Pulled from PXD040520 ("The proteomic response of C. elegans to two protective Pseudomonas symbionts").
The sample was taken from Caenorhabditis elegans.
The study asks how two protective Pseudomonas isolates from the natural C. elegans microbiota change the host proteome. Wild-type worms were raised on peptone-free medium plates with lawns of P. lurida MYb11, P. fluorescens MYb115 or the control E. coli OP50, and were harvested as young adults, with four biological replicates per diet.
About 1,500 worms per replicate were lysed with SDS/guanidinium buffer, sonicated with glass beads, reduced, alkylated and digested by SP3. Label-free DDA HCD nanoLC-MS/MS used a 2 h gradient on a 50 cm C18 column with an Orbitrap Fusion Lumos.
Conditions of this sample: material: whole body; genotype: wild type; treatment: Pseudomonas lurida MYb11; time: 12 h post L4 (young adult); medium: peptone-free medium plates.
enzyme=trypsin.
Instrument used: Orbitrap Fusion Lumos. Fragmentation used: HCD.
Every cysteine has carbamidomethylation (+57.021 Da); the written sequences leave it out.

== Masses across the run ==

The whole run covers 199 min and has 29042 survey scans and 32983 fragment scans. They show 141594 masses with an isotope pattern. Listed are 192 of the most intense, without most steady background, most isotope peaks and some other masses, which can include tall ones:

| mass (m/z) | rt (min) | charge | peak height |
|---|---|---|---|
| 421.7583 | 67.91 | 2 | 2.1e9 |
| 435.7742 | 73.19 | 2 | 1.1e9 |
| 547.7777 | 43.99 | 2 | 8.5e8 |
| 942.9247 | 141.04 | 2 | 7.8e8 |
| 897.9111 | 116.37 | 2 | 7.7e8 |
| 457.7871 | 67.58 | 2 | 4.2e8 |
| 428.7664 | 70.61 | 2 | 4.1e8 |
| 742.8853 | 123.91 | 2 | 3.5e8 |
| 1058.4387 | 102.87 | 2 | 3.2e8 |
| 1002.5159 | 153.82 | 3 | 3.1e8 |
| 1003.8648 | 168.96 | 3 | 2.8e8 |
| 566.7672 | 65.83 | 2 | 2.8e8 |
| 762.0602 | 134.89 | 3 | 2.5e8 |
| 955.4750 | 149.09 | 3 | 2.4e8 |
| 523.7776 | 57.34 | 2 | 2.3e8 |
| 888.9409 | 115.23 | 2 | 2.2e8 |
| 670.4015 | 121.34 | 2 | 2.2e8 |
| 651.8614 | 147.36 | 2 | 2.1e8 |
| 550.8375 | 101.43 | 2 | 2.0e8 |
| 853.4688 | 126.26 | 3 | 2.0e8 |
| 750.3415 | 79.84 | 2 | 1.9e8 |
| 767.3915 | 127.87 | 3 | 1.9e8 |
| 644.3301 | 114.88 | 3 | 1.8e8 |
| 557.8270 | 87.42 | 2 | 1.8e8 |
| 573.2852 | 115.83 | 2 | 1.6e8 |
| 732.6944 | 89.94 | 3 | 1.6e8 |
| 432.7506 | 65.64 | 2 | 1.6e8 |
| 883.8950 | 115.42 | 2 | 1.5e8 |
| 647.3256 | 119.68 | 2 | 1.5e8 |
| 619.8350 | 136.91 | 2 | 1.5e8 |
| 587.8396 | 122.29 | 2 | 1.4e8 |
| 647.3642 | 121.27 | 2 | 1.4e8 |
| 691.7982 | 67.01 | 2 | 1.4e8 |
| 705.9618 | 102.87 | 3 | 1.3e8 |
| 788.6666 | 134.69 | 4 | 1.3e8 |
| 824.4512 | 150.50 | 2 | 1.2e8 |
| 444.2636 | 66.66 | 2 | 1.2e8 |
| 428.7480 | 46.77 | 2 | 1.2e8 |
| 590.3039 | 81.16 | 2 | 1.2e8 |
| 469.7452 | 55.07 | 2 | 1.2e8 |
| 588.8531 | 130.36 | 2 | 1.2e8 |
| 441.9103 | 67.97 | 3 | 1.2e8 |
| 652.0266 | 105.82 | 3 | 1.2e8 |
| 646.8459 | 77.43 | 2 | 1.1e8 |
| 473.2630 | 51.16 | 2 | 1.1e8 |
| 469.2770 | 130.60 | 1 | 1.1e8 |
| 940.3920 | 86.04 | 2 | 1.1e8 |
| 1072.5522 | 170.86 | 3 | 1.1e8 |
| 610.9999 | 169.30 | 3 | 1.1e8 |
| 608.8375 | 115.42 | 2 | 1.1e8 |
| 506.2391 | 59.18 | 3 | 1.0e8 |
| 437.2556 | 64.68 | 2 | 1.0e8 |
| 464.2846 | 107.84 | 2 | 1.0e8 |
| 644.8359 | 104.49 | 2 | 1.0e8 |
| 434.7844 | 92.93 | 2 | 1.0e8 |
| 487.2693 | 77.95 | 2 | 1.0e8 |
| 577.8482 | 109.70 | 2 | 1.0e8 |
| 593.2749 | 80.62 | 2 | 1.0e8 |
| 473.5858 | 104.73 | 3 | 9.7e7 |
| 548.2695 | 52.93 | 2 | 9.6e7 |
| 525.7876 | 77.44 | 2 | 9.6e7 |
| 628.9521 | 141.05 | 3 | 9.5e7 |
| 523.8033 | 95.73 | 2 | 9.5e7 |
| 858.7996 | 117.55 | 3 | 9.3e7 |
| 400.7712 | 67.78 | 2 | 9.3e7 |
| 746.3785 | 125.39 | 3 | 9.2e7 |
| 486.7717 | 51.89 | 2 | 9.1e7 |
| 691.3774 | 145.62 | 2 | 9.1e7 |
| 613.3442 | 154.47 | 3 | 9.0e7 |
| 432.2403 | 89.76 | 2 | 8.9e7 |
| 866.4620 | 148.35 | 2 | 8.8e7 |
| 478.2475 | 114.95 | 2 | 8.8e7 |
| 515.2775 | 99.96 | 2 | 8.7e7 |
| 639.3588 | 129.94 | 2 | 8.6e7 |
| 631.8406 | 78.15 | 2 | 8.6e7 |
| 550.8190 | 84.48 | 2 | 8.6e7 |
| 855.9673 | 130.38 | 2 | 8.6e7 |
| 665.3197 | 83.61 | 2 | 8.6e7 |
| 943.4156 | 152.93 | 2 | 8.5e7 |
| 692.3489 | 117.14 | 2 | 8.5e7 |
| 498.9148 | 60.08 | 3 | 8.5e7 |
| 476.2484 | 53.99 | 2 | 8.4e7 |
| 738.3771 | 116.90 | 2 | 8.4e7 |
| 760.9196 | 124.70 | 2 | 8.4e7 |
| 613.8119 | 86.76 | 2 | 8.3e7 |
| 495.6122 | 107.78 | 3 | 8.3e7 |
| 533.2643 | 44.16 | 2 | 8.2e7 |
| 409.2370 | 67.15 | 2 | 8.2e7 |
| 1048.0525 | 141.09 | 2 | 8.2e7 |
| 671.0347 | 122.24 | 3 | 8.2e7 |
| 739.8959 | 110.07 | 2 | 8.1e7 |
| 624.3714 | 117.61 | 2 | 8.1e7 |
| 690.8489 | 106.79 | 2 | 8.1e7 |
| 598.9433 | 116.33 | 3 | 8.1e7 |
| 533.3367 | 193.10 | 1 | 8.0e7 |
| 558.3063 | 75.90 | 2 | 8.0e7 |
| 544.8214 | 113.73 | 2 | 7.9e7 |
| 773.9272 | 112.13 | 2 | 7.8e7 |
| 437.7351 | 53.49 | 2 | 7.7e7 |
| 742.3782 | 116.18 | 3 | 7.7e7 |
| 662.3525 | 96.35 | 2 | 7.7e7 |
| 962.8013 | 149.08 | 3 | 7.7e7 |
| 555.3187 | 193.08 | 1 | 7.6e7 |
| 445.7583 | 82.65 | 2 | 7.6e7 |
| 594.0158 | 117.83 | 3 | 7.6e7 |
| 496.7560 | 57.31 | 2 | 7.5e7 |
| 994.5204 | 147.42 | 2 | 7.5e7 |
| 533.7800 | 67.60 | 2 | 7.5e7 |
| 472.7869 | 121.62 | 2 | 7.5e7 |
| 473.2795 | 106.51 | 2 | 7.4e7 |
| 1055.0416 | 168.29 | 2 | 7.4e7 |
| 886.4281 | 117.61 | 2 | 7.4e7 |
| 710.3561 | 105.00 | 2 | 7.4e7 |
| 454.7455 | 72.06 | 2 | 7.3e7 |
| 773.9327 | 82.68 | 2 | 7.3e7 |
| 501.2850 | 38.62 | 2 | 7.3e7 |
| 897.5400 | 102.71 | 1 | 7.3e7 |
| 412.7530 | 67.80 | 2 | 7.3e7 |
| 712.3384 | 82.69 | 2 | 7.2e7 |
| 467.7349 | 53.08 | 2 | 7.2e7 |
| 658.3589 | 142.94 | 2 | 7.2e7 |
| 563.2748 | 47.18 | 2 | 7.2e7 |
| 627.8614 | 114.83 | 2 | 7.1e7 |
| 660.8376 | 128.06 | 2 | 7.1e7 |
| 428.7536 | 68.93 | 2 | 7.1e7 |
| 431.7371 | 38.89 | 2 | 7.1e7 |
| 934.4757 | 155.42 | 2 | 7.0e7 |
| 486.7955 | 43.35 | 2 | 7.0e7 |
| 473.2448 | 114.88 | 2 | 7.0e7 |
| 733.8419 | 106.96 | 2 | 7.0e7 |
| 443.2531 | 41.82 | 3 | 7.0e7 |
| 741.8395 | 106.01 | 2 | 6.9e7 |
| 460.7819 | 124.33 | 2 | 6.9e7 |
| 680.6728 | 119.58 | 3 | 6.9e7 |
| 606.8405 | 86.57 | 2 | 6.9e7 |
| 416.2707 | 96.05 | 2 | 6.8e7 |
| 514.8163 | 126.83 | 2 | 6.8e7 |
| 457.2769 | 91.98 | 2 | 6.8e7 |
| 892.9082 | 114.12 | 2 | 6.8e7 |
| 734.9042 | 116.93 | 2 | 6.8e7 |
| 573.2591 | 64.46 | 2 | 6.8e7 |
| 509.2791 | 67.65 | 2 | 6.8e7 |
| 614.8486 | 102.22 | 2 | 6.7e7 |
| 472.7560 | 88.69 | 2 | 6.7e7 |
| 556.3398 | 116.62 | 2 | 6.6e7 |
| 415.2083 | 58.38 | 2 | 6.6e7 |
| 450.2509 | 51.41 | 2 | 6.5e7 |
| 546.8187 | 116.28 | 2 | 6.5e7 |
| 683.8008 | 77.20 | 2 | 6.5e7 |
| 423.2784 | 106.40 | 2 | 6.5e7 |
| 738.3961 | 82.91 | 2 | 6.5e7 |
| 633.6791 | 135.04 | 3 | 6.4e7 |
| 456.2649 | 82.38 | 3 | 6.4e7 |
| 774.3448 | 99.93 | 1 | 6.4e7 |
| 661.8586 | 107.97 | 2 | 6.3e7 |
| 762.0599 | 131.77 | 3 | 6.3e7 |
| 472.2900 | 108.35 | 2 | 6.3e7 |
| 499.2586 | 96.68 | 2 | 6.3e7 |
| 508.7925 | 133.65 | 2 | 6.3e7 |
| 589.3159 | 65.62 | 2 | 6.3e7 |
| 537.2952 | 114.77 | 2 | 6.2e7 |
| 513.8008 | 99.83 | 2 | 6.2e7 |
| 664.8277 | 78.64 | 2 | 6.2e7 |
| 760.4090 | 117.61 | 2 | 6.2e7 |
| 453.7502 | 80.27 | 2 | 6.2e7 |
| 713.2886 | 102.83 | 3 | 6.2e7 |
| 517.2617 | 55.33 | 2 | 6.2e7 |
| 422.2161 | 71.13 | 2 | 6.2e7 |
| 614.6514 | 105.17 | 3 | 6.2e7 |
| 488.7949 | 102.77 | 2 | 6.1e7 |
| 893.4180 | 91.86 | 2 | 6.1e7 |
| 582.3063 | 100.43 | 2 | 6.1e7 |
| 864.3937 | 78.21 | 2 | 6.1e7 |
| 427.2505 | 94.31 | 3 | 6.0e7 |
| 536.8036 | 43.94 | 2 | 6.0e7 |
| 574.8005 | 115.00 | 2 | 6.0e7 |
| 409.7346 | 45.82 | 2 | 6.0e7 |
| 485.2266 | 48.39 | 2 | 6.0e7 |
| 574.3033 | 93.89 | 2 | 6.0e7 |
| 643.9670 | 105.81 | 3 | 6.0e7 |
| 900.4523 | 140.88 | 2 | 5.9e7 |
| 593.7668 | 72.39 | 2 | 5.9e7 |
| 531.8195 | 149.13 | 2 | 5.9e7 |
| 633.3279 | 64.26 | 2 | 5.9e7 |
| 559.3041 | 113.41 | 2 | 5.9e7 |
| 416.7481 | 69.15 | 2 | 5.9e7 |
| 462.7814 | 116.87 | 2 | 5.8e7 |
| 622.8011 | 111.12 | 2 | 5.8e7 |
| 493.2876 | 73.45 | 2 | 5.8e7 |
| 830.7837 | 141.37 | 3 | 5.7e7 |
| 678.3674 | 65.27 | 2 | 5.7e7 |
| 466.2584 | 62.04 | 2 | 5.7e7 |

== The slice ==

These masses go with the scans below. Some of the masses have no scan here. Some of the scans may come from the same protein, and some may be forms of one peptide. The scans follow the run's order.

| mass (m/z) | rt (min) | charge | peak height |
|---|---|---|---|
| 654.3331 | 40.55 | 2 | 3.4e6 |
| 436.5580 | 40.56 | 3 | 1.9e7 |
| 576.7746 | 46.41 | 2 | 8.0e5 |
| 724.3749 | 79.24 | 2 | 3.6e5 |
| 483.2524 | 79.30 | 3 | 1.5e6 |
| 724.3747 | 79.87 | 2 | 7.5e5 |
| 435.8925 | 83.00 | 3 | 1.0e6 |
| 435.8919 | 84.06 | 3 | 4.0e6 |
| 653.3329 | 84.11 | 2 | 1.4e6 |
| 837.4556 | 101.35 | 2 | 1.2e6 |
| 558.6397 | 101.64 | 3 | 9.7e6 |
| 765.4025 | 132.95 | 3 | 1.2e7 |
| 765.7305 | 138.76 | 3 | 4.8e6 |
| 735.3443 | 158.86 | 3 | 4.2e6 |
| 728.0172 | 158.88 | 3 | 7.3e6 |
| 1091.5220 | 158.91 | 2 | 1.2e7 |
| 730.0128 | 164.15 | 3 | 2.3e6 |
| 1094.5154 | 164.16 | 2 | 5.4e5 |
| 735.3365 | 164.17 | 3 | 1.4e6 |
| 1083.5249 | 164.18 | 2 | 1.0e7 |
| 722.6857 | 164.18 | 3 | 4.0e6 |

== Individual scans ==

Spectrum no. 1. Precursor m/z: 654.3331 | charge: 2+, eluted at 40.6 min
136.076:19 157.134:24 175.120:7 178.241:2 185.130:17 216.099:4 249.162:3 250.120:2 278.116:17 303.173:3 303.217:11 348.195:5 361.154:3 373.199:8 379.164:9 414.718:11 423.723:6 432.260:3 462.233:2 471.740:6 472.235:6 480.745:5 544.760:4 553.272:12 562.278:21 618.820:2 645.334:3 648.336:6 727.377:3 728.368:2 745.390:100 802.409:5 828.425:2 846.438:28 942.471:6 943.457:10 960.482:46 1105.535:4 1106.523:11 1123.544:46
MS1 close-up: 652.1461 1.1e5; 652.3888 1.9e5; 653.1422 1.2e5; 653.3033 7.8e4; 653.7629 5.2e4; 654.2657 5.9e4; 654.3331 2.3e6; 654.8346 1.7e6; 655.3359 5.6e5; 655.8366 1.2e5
Possible sequences:
- AIYNTPSEEKR, 0.99
From: Vitellogenin-6 (vit-6, P18948)
Peak annotations:
immonium Y	136.076
a2	157.134
y1	175.120
b2	185.130
int. NT	216.099
int. YN-CO	250.120
int. YN	278.116
y2	303.217
b3	348.195
int. YNT-H2O	361.154
y6(2+)	373.199
int. YNT	379.164
y7-H2O(2+)	414.718
y7(2+)	423.723
y3	432.260
y8-H2O(2+)	471.740
y8-NH3(2+)	472.235
y8(2+)	480.745
y9-H2O(2+)	553.272
y9(2+)	562.278
y10(2+)	618.820
prec-H2O(2+)	645.334
y5	648.336
y6-H2O	727.377
y6-NH3	728.368
y6	745.390
y7-H2O	828.425
y7	846.438
y8-H2O	942.471
y8-NH3	943.457
y8	960.482
y9-H2O	1105.535
y9-NH3	1106.523
y9	1123.544

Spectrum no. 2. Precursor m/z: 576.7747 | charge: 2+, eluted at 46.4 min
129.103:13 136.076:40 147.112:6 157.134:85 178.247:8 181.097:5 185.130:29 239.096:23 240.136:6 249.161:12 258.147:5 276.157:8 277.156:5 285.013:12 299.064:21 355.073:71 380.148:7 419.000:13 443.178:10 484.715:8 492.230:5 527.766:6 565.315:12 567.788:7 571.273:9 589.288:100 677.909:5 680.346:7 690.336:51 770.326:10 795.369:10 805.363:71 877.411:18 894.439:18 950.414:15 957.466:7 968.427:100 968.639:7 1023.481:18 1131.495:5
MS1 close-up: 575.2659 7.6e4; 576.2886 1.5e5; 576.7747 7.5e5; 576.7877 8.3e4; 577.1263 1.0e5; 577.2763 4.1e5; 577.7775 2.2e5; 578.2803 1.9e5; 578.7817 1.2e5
Relative to scan 1, the neutral mass is about 155.12 Da lighter. Shared peaks include that scan's b2. Moved by the same mass, divided by the ion's charge: that scan's y8 to 805.363 (y7 here), y9 to 968.427 (y8 here), y9(2+) to 484.715 (y8(2+) here).
Possible sequences:
- AIYN(deam)TPSEEK, 0.99
From: Vitellogenin-6 (vit-6, P18948)
Peak annotations:
y1-H2O	129.103
immonium Y	136.076
y1	147.112
a2	157.134
b2	185.130
int. IY-CO	249.161
y2-H2O	258.147
y2	276.157
int. IY	277.156
int. YN(deam)T	380.148
int. PSEE	443.178
y8(2+)	484.715
y4	492.230
y5-H2O	571.273
y5	589.288
y6	690.336
y7	805.363
y8-H2O	950.414
y8	968.427

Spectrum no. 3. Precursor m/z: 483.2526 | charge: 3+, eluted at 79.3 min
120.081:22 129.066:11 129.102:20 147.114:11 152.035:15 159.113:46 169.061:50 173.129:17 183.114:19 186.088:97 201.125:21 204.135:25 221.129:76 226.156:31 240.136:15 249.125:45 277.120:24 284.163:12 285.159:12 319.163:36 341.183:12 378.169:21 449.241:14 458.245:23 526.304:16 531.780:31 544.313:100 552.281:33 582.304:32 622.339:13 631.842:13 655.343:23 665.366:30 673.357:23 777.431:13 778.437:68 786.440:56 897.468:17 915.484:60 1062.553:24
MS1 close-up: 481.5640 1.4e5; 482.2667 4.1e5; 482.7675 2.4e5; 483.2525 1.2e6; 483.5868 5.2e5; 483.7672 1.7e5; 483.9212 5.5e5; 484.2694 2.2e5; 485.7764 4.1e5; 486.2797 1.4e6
Possible sequences:
- GQVTFELEPKN(deam)GK, 0.99
From: Vitellogenin-6 (vit-6, P18948)
Peak annotations:
immonium F	120.081
y1-H2O	129.102
y1	147.114
b2-NH3	169.061
int. VT-CO	173.129
int. VT-H2O	183.114
b2	186.088
int. VT	201.125
y2	204.135
int. TF-CO	221.129
int. PK	226.156
int. TF	249.125
int. FE	277.120
b3	285.159
y3	319.163
int. PKN(deam)	341.183
int. TFE	378.169
y8-H2O(2+)	449.241
y8(2+)	458.245
y9(2+)	531.780
y5	544.313
y10(2+)	582.304
y11(2+)	631.842
y6-H2O	655.343
y6	673.357
y7	786.440
y8-H2O	897.468
y8	915.484
y9	1062.553

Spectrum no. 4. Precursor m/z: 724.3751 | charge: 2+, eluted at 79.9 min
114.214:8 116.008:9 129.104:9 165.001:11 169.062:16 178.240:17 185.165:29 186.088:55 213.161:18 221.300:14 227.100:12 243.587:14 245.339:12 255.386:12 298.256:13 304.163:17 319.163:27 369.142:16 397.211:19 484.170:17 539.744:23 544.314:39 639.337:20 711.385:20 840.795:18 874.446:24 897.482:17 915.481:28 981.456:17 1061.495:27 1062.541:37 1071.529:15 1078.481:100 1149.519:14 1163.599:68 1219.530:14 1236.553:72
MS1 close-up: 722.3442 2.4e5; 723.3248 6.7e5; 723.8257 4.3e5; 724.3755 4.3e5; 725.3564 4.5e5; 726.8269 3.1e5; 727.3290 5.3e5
The same neutral mass as scan 3, at another charge. Shared peaks include scan 3's b2, y3, y5 and y8.
Possible sequences:
- GQVTFELEPKN(deam)GK, 0.80
From: Vitellogenin-6 (vit-6, P18948), if the peptide is right
Peak annotations:
y1-H2O	129.104
b2-NH3	169.062
b2	186.088
y3	319.163
y5	544.314
y8	915.481
y10	1163.599

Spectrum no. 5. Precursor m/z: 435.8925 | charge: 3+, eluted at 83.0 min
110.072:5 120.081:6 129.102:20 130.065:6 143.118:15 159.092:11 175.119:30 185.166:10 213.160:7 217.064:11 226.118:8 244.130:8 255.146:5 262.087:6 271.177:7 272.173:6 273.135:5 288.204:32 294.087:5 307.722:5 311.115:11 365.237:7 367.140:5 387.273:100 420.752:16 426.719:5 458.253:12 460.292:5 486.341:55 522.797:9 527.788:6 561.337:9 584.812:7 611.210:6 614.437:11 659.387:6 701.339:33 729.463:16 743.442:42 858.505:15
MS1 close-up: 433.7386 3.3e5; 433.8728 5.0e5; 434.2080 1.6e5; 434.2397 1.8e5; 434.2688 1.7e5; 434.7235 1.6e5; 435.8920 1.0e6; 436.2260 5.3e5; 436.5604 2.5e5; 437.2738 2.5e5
Possible sequences:
- M(ox)NWEDKVVIR, 0.99
From: Vitellogenin-6 (vit-6, P18948)
Peak annotations:
immonium W	159.092
y1	175.119
int. VI-CO	185.166
int. VI	213.160
int. DK	244.130
b2	262.087
y2-NH3	271.177
y2	288.204
y5(2+)	307.722
y6(2+)	365.237
y3	387.273
y7-H2O(2+)	420.752
y4	486.341
y8(2+)	522.797
y5	614.437
y6	729.463
y7	858.505

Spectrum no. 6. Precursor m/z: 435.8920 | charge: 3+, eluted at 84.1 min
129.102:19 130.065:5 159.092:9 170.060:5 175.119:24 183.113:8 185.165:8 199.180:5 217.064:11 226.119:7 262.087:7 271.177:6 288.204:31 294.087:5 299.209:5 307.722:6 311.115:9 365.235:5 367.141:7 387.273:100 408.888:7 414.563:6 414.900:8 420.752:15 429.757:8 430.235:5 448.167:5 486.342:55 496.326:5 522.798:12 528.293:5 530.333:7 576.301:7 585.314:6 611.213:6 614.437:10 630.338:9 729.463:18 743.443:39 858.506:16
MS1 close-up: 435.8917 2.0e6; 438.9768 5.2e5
The same precursor as scan 5. Shared peaks include scan 5's y3, y4, y5, y5(2+), y6, y6(2+), y7 and y8(2+).
Possible sequences:
- M(ox)NWEDKVVIR, 0.99
From: Vitellogenin-6 (vit-6, P18948)
Peak annotations:
immonium W	159.092
y1	175.119
b2	262.087
y2-NH3	271.177
y2	288.204
y5-NH3(2+)	299.209
y5(2+)	307.722
y6(2+)	365.235
y3	387.273
prec-CH4SO(3+)	414.563
prec-CH4SO(3+) M+1	414.900
y7-H2O(2+)	420.752
y7(2+)	429.757
b3	448.167
y4	486.342
y8(2+)	522.798
y5	614.437
y6	729.463
y7	858.506

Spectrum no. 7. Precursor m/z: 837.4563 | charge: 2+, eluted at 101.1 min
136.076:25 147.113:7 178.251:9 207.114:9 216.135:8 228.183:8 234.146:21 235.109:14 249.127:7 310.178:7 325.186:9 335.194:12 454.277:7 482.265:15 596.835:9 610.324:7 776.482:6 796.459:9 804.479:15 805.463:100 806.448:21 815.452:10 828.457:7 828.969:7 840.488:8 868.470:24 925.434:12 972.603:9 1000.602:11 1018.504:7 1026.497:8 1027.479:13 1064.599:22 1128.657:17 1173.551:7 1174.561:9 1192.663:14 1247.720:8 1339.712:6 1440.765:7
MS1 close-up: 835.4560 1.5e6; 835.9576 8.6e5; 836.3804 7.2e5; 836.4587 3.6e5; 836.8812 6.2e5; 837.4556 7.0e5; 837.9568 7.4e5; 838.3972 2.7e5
Possible sequences:
- RVPTPM(ox)GLPVQFTSK, 0.99
From: Vitellogenin-6 (vit-6, P18948)
Peak annotations:
y1	147.113
y2-H2O	216.135
a2	228.183
y2	234.146
int. PVQ	325.186
y3	335.194
b4	454.277
y4	482.265
b11(2+)	596.835
y5	610.324
b8-CH4SO	804.479
prec-CH4SO(2+)	805.463
y7	806.448
prec-H2O(2+)	828.457
b8	868.470
b10-CH4SO	1000.602
b10	1064.599
b11-CH4SO	1128.657
b11	1192.663
b12	1339.712
b13	1440.765

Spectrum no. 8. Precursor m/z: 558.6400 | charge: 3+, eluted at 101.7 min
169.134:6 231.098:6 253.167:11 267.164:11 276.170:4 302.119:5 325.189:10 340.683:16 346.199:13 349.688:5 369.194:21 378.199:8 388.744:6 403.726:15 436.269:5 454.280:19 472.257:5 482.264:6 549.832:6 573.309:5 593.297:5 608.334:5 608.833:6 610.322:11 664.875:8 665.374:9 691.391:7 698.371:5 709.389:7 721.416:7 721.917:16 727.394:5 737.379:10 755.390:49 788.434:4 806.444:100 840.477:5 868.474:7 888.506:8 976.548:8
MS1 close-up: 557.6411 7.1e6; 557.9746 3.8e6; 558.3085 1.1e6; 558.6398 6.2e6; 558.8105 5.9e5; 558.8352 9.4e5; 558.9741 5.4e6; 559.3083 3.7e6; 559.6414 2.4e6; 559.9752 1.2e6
The same neutral mass as scan 7, at another charge. The peaks in common include scan 7's b4, b8, y4, y5 and y7.
Possible sequences:
- RVPTPM(ox)GLPVQFTSK, 0.99
From: Vitellogenin-6 (vit-6, P18948)
Peak annotations:
b5-H2O(2+)	267.164
b5(2+)	276.170
int. PM(ox)G	302.119
int. PVQ	325.189
b6-H2O(2+)	340.683
b6(2+)	349.688
b7-H2O(2+)	369.194
b7(2+)	378.199
y7(2+)	403.726
b4-H2O	436.269
b4	454.280
int. PVQF	472.257
y4	482.264
int. PVQFT	573.309
y5-NH3	593.297
y5	610.322
b7-CH4SO	691.391
b6	698.371
y6	709.389
a7	727.394
b7-H2O	737.379
b7	755.390
y7-H2O	788.434
y7	806.444
a8	840.477
b8	868.474
y9	976.548

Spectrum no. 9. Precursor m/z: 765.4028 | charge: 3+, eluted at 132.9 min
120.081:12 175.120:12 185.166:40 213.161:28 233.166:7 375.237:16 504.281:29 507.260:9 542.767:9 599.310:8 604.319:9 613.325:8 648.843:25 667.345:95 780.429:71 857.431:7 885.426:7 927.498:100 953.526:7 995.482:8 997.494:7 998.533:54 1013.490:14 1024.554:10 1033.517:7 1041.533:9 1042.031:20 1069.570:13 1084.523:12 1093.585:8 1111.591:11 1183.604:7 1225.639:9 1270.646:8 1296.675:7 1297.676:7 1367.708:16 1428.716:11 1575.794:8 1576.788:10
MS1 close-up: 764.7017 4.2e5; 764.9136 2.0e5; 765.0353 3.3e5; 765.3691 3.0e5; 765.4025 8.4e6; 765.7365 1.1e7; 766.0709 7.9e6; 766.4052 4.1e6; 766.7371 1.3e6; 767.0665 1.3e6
Possible sequences:
- VLAQGIHFSASNAAFLYETVR, 0.99
From: Vitellogenin-6 (vit-6, P18948)
Peak annotations:
immonium F	120.081
y1	175.120
a2	185.166
b2	213.161
y3	375.237
y4	504.281
b12-H2O(2+)	604.319
b12(2+)	613.325
b13(2+)	648.843
y5	667.345
y6	780.429
y7	927.498
b9	953.526
y18-NH3(2+)	997.494
y8	998.533
b10	1024.554
y19(2+)	1041.533
y19(2+) M+1	1042.031
y9	1069.570
b11-H2O	1093.585
b11	1111.591
y10	1183.604
b12	1225.639
y11	1270.646
b13	1296.675
b13 M+1	1297.676
b14	1367.708
y13	1428.716
y14	1575.794
y14 M+1	1576.788

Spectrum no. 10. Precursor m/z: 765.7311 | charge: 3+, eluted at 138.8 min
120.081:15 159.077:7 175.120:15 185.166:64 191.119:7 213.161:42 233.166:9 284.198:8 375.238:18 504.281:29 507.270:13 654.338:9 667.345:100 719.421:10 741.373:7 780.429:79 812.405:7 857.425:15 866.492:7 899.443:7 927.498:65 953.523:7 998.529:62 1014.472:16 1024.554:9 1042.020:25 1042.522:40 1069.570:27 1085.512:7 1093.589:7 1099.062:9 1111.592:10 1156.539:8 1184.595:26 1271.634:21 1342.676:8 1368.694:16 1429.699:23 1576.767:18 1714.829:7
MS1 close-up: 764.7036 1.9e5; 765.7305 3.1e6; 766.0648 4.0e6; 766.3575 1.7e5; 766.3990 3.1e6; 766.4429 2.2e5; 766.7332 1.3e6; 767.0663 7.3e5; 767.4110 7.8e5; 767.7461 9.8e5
Compared with scan 9, this peptide measures about 0.98 Da heavier. Shared peaks include that scan's y1, y3, y4, y5, y6, y7, y8 and y9. Moved by the same mass: that scan's b14 to 1368.694, y10 to 1184.595, y11 to 1271.634, y13 to 1429.699, y14 to 1576.767.
Possible sequences:
- VLAQGIHFSASN(deam)AAFLYETVR, 0.99
From: Vitellogenin-6 (vit-6, P18948)
Peak annotations:
immonium F	120.081
int. SA	159.077
y1	175.120
a2	185.166
b2	213.161
b3	284.198
y3	375.238
y4	504.281
y5	667.345
b7	719.421
y6	780.429
y15(2+)	857.425
b8	866.492
y7	927.498
b9	953.523
y8	998.529
b10	1024.554
y19(2+)	1042.020
y19(2+) M+1	1042.522
y9	1069.570
b11-H2O	1093.589
b11	1111.592
y10	1184.595
y11	1271.634
y12	1342.676
b14	1368.694
y13	1429.699
y14	1576.767

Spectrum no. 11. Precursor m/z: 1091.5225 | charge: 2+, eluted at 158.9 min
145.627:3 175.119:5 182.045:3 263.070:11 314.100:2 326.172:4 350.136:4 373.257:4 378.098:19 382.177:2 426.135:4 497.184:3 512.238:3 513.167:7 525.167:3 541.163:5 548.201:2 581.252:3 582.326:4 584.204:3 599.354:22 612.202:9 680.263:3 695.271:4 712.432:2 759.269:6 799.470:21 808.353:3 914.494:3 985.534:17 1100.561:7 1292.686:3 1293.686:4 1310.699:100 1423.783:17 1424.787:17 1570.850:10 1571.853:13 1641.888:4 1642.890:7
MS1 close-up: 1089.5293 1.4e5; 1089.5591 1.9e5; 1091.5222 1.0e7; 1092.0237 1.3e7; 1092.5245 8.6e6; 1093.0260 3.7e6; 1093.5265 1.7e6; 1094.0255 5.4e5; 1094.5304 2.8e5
Possible sequences:
- DM(ox)DYAFLPIDADSIPEVVR, 0.99
From: Vitellogenin-6 (vit-6, P18948)
Peak annotations:
y1	175.119
b2	263.070
b3-CH4SO	314.100
int. PID	326.172
int. DYA	350.136
y3	373.257
b3	378.098
int. YAF	382.177
int. M(ox)DY	426.135
int. PIDAD	512.238
a4	513.167
b4	541.163
b5-CH4SO	548.201
y5-NH3	582.326
a5	584.204
y5	599.354
b5	612.202
b6-CH4SO	695.271
y6	712.432
b6	759.269
y7	799.470
b7-CH4SO	808.353
y8	914.494
y9	985.534
y10	1100.561
y12-H2O	1292.686
y12-H2O M+1	1293.686
y12	1310.699
y13	1423.783
y13 M+1	1424.787
y14	1570.850
y14 M+1	1571.853
y15	1641.888
y15 M+1	1642.890

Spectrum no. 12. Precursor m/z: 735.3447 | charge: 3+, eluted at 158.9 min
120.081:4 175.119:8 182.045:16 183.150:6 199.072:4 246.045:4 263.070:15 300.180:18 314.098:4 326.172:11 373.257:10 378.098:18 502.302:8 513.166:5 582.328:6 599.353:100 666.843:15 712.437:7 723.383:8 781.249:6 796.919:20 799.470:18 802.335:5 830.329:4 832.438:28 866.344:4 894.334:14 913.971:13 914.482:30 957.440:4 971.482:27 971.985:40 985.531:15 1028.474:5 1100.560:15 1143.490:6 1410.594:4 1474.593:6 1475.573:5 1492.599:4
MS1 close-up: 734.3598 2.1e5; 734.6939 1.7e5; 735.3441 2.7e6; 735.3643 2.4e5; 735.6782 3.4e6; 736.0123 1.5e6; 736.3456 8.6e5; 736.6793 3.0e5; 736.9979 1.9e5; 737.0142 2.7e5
Compared with scan 11, the neutral mass is about 21.98 Da heavier. Shared peaks include scan 11's b2, b3, y1, y3, y5, y6, y7 and y9.
Possible sequences:
- DM(ox)DYAFLPIDADSIPEVVR with a sodium ion in place of a proton (+21.982 Da) (unlocalised), 0.90
From: Vitellogenin-6 (vit-6, P18948)
Peak annotations:
immonium F	120.081
y1	175.119
b2-CH4SO	199.072
b2	263.070
y5(2+)	300.180
b3-CH4SO	314.098
int. PEV	326.172
y3	373.257
b3	378.098
y4	502.302
y5-NH3	582.328
y5	599.353
y12(2+)	666.843
y6	712.437
y13(2+)	723.383
y14(2+)	796.919
y7	799.470
y15(2+)	832.438
y16(2+)	913.971
y17(2+)	971.482
y17(2+) M+1	971.985
y9	985.531
b13-H2O	1474.593
b13	1492.599

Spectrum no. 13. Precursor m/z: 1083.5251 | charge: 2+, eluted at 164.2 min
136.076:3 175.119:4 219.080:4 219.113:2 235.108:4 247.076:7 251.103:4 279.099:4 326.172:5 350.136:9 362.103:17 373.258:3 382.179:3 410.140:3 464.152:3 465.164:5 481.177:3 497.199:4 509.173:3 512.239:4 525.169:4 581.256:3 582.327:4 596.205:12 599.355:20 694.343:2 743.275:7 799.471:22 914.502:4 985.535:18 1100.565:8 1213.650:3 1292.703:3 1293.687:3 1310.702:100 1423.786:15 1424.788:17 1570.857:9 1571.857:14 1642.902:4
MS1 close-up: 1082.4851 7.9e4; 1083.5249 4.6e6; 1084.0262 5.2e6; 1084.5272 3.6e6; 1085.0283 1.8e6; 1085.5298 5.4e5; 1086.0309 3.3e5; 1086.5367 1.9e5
Relative to scan 11, the neutral mass is about 15.99 Da lighter. Shared peaks include scan 11's y5, y7, y8, y9, y10, y12, y13 and y14. Moved by the same mass: that scan's b2 to 247.076, b3 to 362.103, b4 to 525.169, b5 to 596.205, b6 to 743.275.
Possible sequences:
- DMDYAFLPIDADSIPEVVR, 0.99
From: Vitellogenin-6 (vit-6, P18948)
Peak annotations:
immonium Y	136.076
y1	175.119
a2	219.080
int. AF	219.113
int. YA	235.108
b2	247.076
int. DY-CO	251.103
int. DY	279.099
int. PID	326.172
int. DYA	350.136
b3	362.103
y3	373.258
int. YAF	382.179
int. MDY	410.140
int. MDYA	481.177
int. PIDAD	512.239
b4	525.169
y5-NH3	582.327
b5	596.205
y5	599.355
b6	743.275
y7	799.471
y8	914.502
y9	985.535
y10	1100.565
y11	1213.650
y12	1310.702
y13	1423.786
y13 M+1	1424.788
y14	1570.857
y14 M+1	1571.857

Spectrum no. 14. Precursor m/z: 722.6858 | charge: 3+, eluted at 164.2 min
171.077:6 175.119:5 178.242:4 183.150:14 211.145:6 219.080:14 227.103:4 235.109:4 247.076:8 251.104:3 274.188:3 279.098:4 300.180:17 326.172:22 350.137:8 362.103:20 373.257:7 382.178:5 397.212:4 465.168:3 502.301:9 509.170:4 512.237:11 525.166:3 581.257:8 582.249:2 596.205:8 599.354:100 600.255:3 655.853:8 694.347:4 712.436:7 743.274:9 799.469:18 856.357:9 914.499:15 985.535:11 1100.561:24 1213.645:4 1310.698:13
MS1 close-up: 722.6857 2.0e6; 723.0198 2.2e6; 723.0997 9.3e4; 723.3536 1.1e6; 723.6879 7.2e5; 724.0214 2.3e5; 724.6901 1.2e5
The same neutral mass as scan 13, in a different charge state and at about the same time. The peaks in common include scan 13's y3, y5, y7, y8, y9, y10, y11 and y12.
Possible sequences:
- DMDYAFLPIDADSIPEVVR, 0.99
From: Vitellogenin-6 (vit-6, P18948)
Peak annotations:
y1	175.119
int. LP-CO	183.150
int. LP	211.145
a2	219.080
int. PE	227.103
int. YA	235.109
b2	247.076
int. DY-CO	251.104
y2	274.188
int. DY	279.098
y5(2+)	300.180
int. PID	326.172
int. DYA	350.137
b3	362.103
y3	373.257
int. YAF	382.178
int. PIDA	397.212
y4	502.301
int. PIDAD	512.237
b4	525.166
b5	596.205
y5	599.354
y12(2+)	655.853
y6	712.436
b6	743.274
y7	799.469
b7	856.357
y8	914.499
y9	985.535
y10	1100.561
y11	1213.645
y12	1310.698

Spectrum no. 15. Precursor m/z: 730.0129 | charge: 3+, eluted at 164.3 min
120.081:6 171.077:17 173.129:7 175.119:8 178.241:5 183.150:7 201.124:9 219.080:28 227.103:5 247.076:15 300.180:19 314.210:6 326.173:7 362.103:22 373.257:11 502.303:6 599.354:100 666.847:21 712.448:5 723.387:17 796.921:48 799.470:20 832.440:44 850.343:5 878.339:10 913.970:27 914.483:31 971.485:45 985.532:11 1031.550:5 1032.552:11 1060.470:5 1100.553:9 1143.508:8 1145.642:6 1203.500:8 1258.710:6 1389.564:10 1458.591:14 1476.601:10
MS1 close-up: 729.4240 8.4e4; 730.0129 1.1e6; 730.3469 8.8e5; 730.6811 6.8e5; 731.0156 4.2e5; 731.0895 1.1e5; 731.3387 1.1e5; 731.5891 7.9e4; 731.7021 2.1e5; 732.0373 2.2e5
Compared with scan 12, the neutral mass is about 16.00 Da lighter. Recurring here: that scan's y7, y9, y12(2+), y13(2+), y14(2+), y15(2+), y16(2+) and y17(2+). Moved by the same mass: scan 12's b2 to 247.076, b3 to 362.103, b13 to 1476.601.
Possible sequences:
- DMDYAFLPIDADSIPEVVR, carrying a sodium ion in place of a proton (+21.982 Da) at an undetermined site, 0.90
From: Vitellogenin-6 (vit-6, P18948)
Peak annotations:
immonium F	120.081
int. SI-CO	173.129
y1	175.119
int. SI	201.124
a2	219.080
int. PE	227.103
b2	247.076
y5(2+)	300.180
int. PEV	326.173
b3	362.103
y3	373.257
y4	502.303
y5	599.354
y12(2+)	666.847
y13(2+)	723.387
y14(2+)	796.921
y7	799.470
y15(2+)	832.440
y16(2+)	913.970
y17(2+)	971.485
y9	985.532
b10	1203.500
b12	1389.564
b13-H2O	1458.591
b13	1476.601

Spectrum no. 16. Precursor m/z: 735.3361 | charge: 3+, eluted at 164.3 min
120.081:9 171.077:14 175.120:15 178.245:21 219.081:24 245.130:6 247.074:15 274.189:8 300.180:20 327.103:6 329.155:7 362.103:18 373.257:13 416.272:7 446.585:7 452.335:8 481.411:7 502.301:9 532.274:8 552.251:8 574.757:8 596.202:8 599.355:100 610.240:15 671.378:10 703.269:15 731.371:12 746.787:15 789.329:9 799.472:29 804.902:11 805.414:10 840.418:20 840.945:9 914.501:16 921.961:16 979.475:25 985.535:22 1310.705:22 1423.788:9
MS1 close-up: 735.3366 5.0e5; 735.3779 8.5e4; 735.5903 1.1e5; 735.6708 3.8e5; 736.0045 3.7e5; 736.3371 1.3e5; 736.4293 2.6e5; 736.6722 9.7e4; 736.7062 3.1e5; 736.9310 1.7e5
Compared with scan 13, this peptide measures about 37.95 Da heavier. The peaks in common include scan 13's b3, b5, y1, y3, y5, y7, y8 and y9.
Possible sequences:
- DMDYAFLPIDADSIPEVVR + a calcium ion in place of two protons (+37.947 Da) (site open), 0.90
From: Vitellogenin-6 (vit-6, P18948)
Peak annotations:
immonium F	120.081
y1	175.120
a2	219.081
b2	247.074
y2	274.189
y5(2+)	300.180
b3	362.103
y3	373.257
y4	502.301
b5	596.202
y5	599.355
y13(2+)	731.371
y7	799.472
y14(2+)	804.902
y15(2+)	840.418
y8	914.501
y16(2+)	921.961
y17(2+)	979.475
y9	985.535

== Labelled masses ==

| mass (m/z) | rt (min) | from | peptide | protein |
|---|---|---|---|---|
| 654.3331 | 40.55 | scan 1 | AIYNTPSEEKR | vit-6 |
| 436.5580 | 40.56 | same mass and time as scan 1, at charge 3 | AIYNTPSEEKR | vit-6 |
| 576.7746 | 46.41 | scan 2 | AIYN(deam)TPSEEK | vit-6 |
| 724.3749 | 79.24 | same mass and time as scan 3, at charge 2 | GQVTFELEPKN(deam)GK | vit-6 |
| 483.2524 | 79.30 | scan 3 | GQVTFELEPKN(deam)GK | vit-6 |
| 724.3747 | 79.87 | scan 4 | GQVTFELEPKN(deam)GK (uncertain) | vit-6, if the peptide is right |
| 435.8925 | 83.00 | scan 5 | M(ox)NWEDKVVIR | vit-6 |
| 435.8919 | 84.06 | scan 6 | M(ox)NWEDKVVIR | vit-6 |
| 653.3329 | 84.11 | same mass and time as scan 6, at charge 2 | M(ox)NWEDKVVIR | vit-6 |
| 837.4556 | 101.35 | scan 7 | RVPTPM(ox)GLPVQFTSK | vit-6 |
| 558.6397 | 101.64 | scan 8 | RVPTPM(ox)GLPVQFTSK | vit-6 |
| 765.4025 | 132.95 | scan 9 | VLAQGIHFSASNAAFLYETVR | vit-6 |
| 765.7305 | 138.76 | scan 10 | VLAQGIHFSASN(deam)AAFLYETVR | vit-6 |
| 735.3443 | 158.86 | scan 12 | DM(ox)DYAFLPIDADSIPEVVR plus a sodium ion in place of a proton (+21.982 Da), site not determined | vit-6 |
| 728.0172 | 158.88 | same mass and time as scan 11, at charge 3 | DM(ox)DYAFLPIDADSIPEVVR | vit-6 |
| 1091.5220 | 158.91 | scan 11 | DM(ox)DYAFLPIDADSIPEVVR | vit-6 |
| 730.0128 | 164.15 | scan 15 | DMDYAFLPIDADSIPEVVR, carrying a sodium ion in place of a proton (+21.982 Da) at an undetermined site | vit-6 |
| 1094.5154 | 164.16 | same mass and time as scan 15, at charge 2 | DMDYAFLPIDADSIPEVVR plus a sodium ion in place of a proton (+21.982 Da), site not determined | vit-6 |
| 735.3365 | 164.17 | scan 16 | DMDYAFLPIDADSIPEVVR with a calcium ion in place of two protons (+37.947 Da) (unlocalised) | vit-6 |
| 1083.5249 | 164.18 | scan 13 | DMDYAFLPIDADSIPEVVR | vit-6 |
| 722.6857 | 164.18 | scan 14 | DMDYAFLPIDADSIPEVVR | vit-6 |

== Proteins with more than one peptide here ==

- Scans 1, 2, 3, 5, 6, 7, 8, 9, 10, 11, 12, 13, 14, 15 and 16: 7 peptides of Vitellogenin-6 (vit-6, P18948). These scans cover residues 807-825, 841-876, 885-897 and 949-969 of its 1651 residues. Scan 4 may belong here too.